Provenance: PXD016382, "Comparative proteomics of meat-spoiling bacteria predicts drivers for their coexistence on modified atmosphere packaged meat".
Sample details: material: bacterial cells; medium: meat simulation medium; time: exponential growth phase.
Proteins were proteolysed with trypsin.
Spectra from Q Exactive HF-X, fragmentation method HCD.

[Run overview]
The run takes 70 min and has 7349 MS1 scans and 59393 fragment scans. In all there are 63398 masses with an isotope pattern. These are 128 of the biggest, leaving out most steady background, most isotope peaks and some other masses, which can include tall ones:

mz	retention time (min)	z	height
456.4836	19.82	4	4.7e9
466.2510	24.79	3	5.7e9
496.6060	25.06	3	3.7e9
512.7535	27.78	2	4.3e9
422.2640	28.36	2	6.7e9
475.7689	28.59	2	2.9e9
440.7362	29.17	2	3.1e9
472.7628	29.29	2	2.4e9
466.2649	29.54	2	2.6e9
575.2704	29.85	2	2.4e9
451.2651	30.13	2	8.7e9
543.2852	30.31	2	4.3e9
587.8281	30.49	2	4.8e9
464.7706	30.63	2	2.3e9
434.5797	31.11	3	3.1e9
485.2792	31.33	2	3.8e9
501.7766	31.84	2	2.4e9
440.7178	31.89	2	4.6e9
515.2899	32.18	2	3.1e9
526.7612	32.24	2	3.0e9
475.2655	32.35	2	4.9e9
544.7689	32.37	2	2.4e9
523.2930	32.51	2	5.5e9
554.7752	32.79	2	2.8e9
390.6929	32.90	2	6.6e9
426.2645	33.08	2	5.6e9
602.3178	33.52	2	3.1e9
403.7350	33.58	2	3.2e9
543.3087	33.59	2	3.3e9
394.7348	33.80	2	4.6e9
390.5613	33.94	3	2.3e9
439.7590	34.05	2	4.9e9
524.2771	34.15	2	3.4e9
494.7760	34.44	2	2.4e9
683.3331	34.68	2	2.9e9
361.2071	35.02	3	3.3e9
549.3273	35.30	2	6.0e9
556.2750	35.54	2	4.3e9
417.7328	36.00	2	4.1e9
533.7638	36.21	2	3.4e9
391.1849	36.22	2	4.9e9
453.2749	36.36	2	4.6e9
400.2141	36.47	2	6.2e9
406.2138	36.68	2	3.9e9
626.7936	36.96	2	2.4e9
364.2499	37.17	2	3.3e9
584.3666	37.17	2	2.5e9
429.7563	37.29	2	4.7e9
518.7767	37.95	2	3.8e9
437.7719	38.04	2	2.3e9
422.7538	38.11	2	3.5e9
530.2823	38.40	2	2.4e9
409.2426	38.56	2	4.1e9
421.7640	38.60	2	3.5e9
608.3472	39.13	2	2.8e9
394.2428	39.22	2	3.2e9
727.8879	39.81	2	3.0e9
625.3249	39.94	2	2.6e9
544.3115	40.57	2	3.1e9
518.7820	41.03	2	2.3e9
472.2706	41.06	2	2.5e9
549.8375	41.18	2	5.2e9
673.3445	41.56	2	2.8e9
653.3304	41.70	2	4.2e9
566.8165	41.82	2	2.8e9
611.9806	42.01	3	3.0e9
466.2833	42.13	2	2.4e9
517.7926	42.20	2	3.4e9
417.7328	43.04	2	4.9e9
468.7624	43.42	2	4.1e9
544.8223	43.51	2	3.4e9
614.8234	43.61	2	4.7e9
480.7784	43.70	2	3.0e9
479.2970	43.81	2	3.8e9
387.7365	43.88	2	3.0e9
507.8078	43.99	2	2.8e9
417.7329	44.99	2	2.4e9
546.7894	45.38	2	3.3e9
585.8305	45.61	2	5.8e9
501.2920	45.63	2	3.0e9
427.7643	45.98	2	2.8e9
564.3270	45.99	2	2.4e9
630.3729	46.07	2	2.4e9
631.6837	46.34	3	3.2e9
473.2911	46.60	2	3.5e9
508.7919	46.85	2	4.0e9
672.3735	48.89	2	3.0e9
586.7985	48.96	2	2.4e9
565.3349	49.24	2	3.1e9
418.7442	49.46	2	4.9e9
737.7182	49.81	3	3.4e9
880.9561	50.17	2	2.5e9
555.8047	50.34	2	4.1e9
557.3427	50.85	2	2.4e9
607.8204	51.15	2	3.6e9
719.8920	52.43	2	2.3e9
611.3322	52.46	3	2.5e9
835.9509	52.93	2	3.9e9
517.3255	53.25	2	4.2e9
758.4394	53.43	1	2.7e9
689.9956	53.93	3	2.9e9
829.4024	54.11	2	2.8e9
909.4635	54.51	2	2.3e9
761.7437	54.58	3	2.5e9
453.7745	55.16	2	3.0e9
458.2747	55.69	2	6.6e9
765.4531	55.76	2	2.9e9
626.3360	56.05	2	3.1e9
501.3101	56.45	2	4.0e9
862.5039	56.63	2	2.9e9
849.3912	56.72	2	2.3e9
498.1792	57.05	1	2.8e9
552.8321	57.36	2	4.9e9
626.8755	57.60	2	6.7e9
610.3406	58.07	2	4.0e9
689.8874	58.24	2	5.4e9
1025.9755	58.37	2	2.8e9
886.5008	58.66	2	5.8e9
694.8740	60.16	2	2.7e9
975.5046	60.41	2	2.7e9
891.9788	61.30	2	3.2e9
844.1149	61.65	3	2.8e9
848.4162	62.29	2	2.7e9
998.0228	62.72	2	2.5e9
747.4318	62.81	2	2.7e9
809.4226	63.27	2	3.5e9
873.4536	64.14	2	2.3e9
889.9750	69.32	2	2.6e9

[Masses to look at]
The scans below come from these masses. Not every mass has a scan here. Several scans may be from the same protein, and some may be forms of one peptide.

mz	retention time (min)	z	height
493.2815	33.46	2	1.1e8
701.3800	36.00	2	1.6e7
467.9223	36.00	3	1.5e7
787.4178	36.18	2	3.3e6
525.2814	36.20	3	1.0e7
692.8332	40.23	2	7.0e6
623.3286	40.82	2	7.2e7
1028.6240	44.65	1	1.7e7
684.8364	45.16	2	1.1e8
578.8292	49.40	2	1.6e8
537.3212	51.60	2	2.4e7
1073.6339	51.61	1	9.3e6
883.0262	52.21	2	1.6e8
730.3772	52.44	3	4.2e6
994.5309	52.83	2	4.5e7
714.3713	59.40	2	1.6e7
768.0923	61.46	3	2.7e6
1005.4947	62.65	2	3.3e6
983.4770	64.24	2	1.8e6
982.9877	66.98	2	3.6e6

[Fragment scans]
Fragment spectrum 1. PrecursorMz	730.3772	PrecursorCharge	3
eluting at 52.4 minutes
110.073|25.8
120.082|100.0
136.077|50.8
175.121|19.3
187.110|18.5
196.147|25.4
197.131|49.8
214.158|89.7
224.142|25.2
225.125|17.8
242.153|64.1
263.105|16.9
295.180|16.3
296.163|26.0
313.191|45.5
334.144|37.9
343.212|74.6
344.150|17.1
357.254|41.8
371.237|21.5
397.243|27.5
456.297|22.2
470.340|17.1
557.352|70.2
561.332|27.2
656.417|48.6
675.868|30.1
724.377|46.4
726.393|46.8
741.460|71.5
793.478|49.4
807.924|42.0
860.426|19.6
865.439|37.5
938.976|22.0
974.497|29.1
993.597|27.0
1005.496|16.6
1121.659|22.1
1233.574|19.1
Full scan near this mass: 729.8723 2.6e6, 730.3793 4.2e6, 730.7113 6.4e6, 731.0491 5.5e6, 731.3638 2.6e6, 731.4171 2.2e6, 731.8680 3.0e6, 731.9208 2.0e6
Explained peaks:
110.073	immonium H
120.082	immonium F
136.077	immonium Y
175.121	y1
214.158	a2
224.142	b2-H2O
225.125	b2-NH3
242.153	b2
263.105	int. FD
295.180	b3-H2O
296.163	b3-NH3
313.191	b3
334.144	int. AFD
343.212	y3
397.243	y7^2
456.297	y4
557.352	y5
561.332	y11^2
656.417	y6
675.868	y13^2
724.377	prec-H2O^3
726.393	y14^2
793.478	y7
807.924	y15^2
865.439	y16^2
938.976	y17^2
974.497	y18^2
993.597	y9
1121.659	y11
Best candidate: QLAFDYTNDGASLHVTLPAR, probability 0.90

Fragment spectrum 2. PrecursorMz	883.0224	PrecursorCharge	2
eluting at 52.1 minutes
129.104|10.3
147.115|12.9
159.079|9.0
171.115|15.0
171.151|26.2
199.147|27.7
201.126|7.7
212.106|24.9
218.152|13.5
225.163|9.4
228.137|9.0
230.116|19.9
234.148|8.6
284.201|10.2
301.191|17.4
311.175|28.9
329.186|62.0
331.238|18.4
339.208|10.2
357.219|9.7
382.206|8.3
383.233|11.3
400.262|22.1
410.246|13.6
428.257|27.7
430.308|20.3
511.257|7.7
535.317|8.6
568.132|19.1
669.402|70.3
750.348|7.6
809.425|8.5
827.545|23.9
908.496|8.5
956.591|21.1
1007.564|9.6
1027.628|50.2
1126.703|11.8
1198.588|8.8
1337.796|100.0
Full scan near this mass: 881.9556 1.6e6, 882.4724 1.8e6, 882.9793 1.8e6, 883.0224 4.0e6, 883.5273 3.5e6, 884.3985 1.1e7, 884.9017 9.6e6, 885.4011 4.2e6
Explained peaks:
129.104	y1-H2O
147.115	y1
159.079	int. TG
171.115	int. VA
171.151	a2
199.147	b2
201.126	y2-NH3
212.106	int. PN
218.152	y2
230.116	int. TGA
284.201	int. VLA
311.175	int. PNV
329.186	int. VTGA
331.238	y3
339.208	b4-H2O
357.219	b4
400.262	a5
410.246	b5-H2O
428.257	b5
430.308	y4
511.257	int. PNVAE
669.402	y13^2
827.545	y8
956.591	y9
1027.628	y10
1126.703	y11
1337.796	y13
Best candidate: VVTGAPNVAEGQLVVLAK, probability 0.99

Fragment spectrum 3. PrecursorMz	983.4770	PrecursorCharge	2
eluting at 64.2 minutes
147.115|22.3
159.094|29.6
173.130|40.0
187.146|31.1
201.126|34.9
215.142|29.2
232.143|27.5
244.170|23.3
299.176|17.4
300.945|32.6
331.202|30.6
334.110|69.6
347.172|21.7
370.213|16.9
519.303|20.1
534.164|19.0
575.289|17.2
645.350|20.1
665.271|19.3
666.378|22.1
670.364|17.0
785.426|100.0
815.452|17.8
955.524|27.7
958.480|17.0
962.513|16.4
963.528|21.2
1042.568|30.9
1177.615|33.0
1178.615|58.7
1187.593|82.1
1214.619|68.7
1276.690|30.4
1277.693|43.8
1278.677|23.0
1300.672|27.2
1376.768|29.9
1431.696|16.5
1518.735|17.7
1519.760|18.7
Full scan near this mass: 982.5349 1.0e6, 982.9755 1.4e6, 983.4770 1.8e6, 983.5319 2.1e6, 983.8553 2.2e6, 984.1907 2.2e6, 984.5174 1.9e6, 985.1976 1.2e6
Explained peaks:
147.115	y1
334.110	b3
519.303	y5
665.271	b6
666.378	y6
958.480	y8
1187.593	y11
1300.672	y12
1431.696	y13
1518.735	y14
Best candidate: ADM[Oxidation]LSMIGTAYEFGAMLK isolated at M+1, probability 0.90

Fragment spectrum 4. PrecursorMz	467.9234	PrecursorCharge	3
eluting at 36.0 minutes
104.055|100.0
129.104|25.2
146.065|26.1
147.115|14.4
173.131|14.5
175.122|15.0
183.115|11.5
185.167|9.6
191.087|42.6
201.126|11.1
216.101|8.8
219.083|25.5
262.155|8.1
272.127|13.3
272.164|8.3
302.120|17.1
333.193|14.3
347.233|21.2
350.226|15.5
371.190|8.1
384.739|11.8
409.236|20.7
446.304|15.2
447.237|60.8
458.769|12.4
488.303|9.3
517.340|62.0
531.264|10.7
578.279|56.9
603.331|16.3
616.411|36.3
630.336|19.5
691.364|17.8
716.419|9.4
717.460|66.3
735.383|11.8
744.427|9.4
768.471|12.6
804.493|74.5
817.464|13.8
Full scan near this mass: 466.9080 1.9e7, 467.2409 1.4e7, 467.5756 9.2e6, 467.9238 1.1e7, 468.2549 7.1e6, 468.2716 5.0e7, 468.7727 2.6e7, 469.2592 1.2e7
Explained peaks:
175.122	y1
216.101	a2
409.236	y7^2
458.769	y8^2
488.303	y4
603.331	y5
716.419	y6
817.464	y7
Best candidate: NEELVTLDGQKR, probability 0.90

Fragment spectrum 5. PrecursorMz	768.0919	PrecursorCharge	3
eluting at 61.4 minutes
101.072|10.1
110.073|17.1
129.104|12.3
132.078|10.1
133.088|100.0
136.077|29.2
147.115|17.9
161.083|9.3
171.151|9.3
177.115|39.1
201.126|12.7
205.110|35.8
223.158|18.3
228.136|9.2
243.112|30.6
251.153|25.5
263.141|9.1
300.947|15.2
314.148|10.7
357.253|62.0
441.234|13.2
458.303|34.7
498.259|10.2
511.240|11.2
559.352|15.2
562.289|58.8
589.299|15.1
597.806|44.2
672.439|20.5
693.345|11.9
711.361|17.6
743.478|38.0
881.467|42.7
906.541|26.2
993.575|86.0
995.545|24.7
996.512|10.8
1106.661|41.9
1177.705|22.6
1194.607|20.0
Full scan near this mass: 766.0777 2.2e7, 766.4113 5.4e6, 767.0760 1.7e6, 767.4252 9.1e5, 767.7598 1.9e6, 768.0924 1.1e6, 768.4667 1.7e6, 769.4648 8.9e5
Explained peaks:
101.072	immonium Q
110.073	immonium H
129.104	y1-H2O
136.077	immonium Y
147.115	y1
201.126	int. SL
223.158	a2
228.136	int. LN
243.112	int. NQ
251.153	b2
314.148	int. NQA
357.253	y3
441.234	b8^2
458.303	y4
498.259	b9^2
511.240	b4
559.352	y5
562.289	b10^2
589.299	b11-NH3^2
597.806	b11^2
672.439	y6
693.345	b6-H2O
711.361	b6
743.478	y7
881.467	b8
906.541	y8
993.575	y9
1106.661	y10
1177.705	y11
1194.607	b11
Best candidate: HIMESLGLNQAISYALTTPLK isolated at M+2, probability 0.99

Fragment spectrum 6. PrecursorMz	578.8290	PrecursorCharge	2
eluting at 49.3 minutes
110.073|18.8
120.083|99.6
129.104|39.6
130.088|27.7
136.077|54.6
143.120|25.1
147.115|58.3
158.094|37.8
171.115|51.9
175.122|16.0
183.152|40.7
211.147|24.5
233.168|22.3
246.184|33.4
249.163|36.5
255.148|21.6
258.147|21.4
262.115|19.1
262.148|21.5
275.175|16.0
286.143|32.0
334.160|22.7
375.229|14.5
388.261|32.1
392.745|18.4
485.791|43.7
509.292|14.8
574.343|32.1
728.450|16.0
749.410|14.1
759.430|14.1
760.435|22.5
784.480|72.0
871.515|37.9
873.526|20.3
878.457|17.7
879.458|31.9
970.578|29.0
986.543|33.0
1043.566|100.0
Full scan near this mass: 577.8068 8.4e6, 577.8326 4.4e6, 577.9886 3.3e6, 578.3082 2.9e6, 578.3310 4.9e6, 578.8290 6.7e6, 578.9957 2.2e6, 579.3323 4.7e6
Explained peaks:
129.104	y1-H2O
130.088	y1-NH3
143.120	a2
147.115	y1
171.115	b2
183.152	int. PL-CO
211.147	int. PL
258.147	a3
275.175	y2
286.143	b3
388.261	y3
392.745	y6^2
574.343	y4
784.480	y6
871.515	y7
986.543	y8
1043.566	y9
Best candidate: IGDSPLWLQK, probability 0.99

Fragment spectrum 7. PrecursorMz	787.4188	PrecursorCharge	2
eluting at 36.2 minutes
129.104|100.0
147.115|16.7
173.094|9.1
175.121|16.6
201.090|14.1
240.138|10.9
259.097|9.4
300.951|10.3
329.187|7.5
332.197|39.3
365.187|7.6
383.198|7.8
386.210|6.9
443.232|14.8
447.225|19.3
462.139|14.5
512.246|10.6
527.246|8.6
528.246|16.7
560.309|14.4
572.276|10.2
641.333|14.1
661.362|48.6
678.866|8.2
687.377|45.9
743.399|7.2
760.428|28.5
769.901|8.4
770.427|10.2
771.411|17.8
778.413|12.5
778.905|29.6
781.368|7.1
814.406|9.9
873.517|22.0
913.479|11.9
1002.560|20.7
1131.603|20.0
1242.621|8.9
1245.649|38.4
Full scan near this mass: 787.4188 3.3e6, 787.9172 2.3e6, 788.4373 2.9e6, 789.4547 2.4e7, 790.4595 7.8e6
Explained peaks:
129.104	y1-H2O
147.115	y1
173.094	a2
201.090	b2
259.097	int. EE
329.187	b3
332.197	y3
443.232	b4
447.225	y4
560.309	y5
572.276	b5
641.333	b12-H2O^2
661.362	y6
678.866	y12-NH3^2
687.377	y12^2
743.399	y7-NH3
760.428	y7
778.413	prec-H2O^2
778.905	prec-NH3^2
814.406	b7
873.517	y8
913.479	b8
1002.560	y9
1131.603	y10
1245.649	y11
Best candidate: AEKNEELVTLDGQK, probability 0.99

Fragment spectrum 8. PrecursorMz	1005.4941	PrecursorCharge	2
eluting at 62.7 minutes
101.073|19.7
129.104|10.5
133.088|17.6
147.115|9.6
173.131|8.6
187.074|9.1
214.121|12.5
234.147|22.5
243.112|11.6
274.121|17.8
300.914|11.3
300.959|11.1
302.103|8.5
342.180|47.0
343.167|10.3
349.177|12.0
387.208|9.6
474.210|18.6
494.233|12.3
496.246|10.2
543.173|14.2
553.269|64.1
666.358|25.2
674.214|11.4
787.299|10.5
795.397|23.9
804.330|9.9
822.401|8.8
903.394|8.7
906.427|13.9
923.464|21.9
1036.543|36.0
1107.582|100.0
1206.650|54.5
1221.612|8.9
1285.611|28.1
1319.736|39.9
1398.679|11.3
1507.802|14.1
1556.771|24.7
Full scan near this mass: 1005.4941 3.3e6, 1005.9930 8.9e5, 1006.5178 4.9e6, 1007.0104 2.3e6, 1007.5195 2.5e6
Explained peaks:
101.073	immonium Q
129.104	y1-H2O
147.115	y1
187.074	b2
234.147	y2
302.103	b3
349.177	y3
496.246	y4
543.173	b6-NH3
553.269	y5
666.358	y6
674.214	b7-NH3
787.299	b8-NH3
795.397	y7
804.330	b8
903.394	b9
906.427	y8-NH3
923.464	y8
1036.543	y9
1107.582	y10
1206.650	y11
1319.736	y12
1507.802	y14
Best candidate: GEDSNGMLVALQEIGFDSK, probability 0.99
Probably mixed in: VNQIGTLTETFEAIEM[Oxidation]AK (2+, m/z 1006.02): b2 214.121, b3 342.180, y4 494.233, y11 1285.611, y14 1556.771

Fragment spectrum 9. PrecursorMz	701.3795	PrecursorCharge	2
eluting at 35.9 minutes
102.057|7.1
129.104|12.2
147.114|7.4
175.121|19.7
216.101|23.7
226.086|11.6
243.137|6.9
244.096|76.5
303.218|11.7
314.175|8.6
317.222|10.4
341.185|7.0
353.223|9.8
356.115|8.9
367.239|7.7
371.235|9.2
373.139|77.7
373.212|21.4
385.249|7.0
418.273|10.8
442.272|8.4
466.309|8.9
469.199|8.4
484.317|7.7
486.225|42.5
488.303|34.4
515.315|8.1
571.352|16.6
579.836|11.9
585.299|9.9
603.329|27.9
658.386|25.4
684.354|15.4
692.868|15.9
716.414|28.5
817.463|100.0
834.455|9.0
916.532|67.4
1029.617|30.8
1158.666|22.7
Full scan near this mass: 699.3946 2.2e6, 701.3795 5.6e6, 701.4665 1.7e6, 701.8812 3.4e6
Same neutral mass as scan 4, in a different charge state and at about the same time. Shared peaks include that scan's y1, y4, y5, y6 and y7.
Explained peaks:
102.057	immonium E
175.121	y1
216.101	a2
226.086	b2-H2O
243.137	int. EL
244.096	b2
303.218	y2
356.115	b3-NH3
373.139	b3
469.199	b4-NH3
486.225	b4
488.303	y4
515.315	y9^2
579.836	y10^2
585.299	b5
603.329	y5
692.868	prec-NH3^2
716.414	y6
817.463	y7
916.532	y8
1029.617	y9
1158.666	y10
Best candidate: NEELVTLDGQKR, probability 0.99

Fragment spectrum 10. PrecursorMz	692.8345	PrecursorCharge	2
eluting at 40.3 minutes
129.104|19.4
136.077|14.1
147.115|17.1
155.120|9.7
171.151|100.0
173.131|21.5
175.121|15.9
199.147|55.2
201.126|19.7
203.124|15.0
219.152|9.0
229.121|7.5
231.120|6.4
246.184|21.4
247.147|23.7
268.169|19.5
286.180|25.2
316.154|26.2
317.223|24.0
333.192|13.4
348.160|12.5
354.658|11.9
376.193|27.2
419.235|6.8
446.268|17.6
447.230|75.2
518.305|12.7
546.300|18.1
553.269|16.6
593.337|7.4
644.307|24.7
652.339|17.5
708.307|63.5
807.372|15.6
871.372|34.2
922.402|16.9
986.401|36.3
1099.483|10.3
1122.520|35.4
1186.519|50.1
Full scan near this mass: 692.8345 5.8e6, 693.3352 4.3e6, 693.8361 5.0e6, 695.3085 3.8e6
Explained peaks:
136.077	immonium Y
171.151	a2
173.131	int. SL-CO
175.121	y1
199.147	b2
201.126	int. SL
229.121	int. LD
268.169	b3-H2O
286.180	b3
316.154	int. SLD
354.658	y6^2
644.307	y6-CH4SO
708.307	y6
807.372	y7-CH4SO
871.372	y7
922.402	y8-CH4SO
986.401	y8
1099.483	y9
1122.520	y10-CH4SO
1186.519	y10
Best candidate: VVSLDYPM[Oxidation]SSDR, probability 0.99

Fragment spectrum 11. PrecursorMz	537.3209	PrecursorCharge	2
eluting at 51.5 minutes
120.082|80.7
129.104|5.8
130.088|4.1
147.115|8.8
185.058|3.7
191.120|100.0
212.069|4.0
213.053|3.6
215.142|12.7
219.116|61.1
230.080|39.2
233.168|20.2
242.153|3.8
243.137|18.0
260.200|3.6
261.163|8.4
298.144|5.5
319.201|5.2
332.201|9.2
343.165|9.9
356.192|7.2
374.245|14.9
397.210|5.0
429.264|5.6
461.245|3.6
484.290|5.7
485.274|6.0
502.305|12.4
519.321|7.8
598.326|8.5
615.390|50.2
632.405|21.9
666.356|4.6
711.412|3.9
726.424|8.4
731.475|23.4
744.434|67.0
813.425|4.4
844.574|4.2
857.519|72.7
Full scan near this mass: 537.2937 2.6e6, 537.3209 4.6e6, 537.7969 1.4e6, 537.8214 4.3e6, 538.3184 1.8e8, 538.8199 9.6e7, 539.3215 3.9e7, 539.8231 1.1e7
Explained peaks:
129.104	y1-H2O
130.088	y1-NH3
147.115	y1
212.069	b2-H2O
213.053	b2-NH3
230.080	b2
319.201	y3
343.165	b3
519.321	y5
632.405	y6
731.475	y7
Best candidate: DNIVLSLTAK, probability 0.99
Probably mixed in: AFLELQNIK (2+, m/z 538.32): b2 219.116, y2 260.200, b3 332.201, y3 374.245, b4 461.245, y4 502.305, y5 615.390, y6 744.434, y7 857.519

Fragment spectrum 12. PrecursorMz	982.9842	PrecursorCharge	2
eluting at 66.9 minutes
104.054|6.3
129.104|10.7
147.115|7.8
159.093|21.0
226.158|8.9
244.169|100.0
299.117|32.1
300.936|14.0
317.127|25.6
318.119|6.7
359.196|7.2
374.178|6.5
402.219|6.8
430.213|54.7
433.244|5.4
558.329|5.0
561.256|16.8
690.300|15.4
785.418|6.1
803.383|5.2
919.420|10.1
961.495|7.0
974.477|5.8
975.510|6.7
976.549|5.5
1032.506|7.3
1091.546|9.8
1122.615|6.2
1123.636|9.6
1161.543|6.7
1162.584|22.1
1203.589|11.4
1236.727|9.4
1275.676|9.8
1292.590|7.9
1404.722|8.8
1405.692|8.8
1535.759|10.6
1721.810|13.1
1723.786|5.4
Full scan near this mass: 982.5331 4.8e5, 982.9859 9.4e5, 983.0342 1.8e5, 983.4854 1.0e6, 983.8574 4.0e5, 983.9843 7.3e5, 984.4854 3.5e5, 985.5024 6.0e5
Explained peaks:
104.054	immonium M
147.115	y1
974.477	y8
1203.589	y11
Best candidate: ADMLSMIGTAYEFGAM[Oxidation]LK, probability 0.60; alternatively MTSDNEEMSRVANKKPK, probability 0.05

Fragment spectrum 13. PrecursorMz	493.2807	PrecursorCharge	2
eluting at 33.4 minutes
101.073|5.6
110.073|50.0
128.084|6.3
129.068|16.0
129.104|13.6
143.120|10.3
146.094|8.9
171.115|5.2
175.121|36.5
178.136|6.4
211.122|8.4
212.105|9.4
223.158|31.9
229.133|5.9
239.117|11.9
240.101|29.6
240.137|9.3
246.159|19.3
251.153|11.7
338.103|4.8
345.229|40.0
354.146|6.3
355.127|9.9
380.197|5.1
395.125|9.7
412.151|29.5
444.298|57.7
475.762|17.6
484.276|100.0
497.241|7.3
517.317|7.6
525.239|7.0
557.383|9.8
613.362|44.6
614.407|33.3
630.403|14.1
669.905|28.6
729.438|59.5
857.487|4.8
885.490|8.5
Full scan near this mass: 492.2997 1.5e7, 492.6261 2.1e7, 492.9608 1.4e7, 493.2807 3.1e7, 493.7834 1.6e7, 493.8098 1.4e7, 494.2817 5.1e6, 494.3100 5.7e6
Explained peaks:
101.073	a1
143.120	int. GL-CO
171.115	int. GL
175.121	y1
229.133	a2
239.117	b2-H2O
240.101	b2-NH3
246.159	y2
345.229	y3
354.146	b3-H2O
355.127	b3-NH3
412.151	b4-NH3
444.298	y4
484.276	prec-H2O^2
525.239	b5-NH3
557.383	y5
614.407	y6
729.438	y7
857.487	y8
Best candidate: QQDGLVVAR, probability 0.99

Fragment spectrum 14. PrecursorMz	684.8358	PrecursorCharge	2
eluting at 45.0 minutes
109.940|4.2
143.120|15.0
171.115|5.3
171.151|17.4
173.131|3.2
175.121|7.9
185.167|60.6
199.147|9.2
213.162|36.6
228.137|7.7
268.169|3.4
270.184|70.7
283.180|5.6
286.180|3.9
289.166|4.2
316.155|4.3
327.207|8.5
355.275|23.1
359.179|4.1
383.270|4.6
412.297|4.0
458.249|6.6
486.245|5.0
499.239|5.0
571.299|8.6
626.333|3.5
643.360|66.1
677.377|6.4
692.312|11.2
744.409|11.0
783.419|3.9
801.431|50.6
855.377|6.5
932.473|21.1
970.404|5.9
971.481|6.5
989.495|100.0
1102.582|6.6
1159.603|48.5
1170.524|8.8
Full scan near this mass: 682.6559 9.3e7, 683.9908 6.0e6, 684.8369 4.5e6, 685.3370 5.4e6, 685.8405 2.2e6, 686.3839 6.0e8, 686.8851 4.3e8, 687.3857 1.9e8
Against scan 10, this peptide measures about 16.00 Da lighter. The peaks in common include scan 10's b2, b3 and y1. Shifted by that mass: that scan's y6 to 692.312, y7 to 855.377, y8 to 970.404, y10 to 1170.524.
Explained peaks:
171.151	a2
175.121	y1
199.147	b2
268.169	b3-H2O
286.180	b3
692.312	y6
855.377	y7
970.404	y8
1170.524	y10
Best candidate: VVSLDYPMSSDR, probability 0.90

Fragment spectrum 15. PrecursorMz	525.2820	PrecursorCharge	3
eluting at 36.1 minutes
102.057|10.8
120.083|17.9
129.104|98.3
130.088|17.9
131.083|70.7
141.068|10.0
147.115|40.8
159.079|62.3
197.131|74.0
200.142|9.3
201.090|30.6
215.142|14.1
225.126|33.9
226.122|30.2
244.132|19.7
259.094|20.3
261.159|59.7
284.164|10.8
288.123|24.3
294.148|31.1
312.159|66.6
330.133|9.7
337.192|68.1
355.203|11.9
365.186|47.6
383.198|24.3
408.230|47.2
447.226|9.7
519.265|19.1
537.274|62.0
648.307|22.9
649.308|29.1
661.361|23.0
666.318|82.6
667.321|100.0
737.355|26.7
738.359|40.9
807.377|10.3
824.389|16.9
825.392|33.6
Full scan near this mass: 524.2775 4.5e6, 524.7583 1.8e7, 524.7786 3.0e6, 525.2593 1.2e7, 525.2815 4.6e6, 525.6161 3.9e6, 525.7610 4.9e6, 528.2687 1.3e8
The same neutral mass as scan 7, in a different charge state and at about the same time. Shared peaks include that scan's b2, y1, y4 and y6.
Explained peaks:
130.088	y1-NH3
147.115	y1
201.090	b2
312.159	b3-NH3
447.226	y4
519.265	prec-H2O^3
661.361	y6
Best candidate: AEKNEELVTLDGQK, probability 0.90

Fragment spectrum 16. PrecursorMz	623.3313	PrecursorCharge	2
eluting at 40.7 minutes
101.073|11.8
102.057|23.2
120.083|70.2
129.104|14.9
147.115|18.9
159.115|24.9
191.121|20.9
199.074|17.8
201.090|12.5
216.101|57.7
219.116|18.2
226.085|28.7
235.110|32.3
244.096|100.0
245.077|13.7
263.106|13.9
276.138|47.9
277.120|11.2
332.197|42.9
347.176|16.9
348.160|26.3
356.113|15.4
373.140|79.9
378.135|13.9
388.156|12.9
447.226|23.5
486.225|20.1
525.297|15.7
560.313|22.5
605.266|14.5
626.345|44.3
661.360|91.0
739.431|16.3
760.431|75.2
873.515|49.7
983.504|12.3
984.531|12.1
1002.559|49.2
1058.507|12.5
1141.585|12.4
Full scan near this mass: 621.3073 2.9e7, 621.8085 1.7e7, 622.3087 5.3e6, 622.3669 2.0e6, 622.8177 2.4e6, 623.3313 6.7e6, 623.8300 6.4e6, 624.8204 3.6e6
Compared with scan 9, this peptide measures about 156.10 Da lighter. Shared peaks include scan 9's b2, b3 and b4. Moved by the same mass: that scan's y4 to 332.197 (y3 here), y5 to 447.226 (y4 here), y6 to 560.313 (y5 here), y7 to 661.360 (y6 here), y8 to 760.431 (y7 here).
Explained peaks:
101.073	immonium Q
102.057	immonium E
129.104	y1-H2O
147.115	y1
216.101	a2
226.085	b2-H2O
244.096	b2
332.197	y3
356.113	b3-NH3
373.140	b3
447.226	y4
486.225	b4
560.313	y5
661.360	y6
760.431	y7
873.515	y8
1002.559	y9
Best candidate: NEELVTLDGQK, probability 0.90

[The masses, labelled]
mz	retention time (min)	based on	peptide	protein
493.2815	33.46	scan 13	QQDGLVVAR	pheT
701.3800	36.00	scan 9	NEELVTLDGQKR	pheT
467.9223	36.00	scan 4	NEELVTLDGQKR	pheT
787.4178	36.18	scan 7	AEKNEELVTLDGQK	pheT
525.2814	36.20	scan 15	AEKNEELVTLDGQK	pheT
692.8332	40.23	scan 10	VVSLDYPM[Oxidation]SSDR	pheT
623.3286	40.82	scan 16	NEELVTLDGQK	pheT
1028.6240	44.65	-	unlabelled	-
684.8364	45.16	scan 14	VVSLDYPMSSDR	pheT
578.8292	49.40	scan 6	IGDSPLWLQK	pheT
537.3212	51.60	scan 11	DNIVLSLTAK	pheT
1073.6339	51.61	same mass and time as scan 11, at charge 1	DNIVLSLTAK	pheT
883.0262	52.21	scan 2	VVTGAPNVAEGQLVVLAK	pheT
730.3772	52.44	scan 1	QLAFDYTNDGASLHVTLPAR	pheT
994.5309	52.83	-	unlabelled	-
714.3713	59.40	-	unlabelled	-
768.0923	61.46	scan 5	HIMESLGLNQAISYALTTPLK isolated at M+2	pheT
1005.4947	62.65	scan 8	GEDSNGMLVALQEIGFDSK	pheT
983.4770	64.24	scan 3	ADM[Oxidation]LSMIGTAYEFGAMLK isolated at M+1	pheT
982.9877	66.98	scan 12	ADMLSMIGTAYEFGAM[Oxidation]LK (uncertain)	pheT, if the peptide is right

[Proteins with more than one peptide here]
- Scans 1, 2, 3, 4, 5, 6, 7, 8, 9, 10, 11, 13, 14, 15 and 16: 12 peptides of Phenylalanine--tRNA ligase beta subunit (pheT, A0A9Q3SVY7). These scans cover residues 46-54, 82-99, 122-140, 185-202, 246-255, 301-315, 422-431, 452-471, 520-540 and 552-563 of its 819 residues. Scan 12 may belong here too.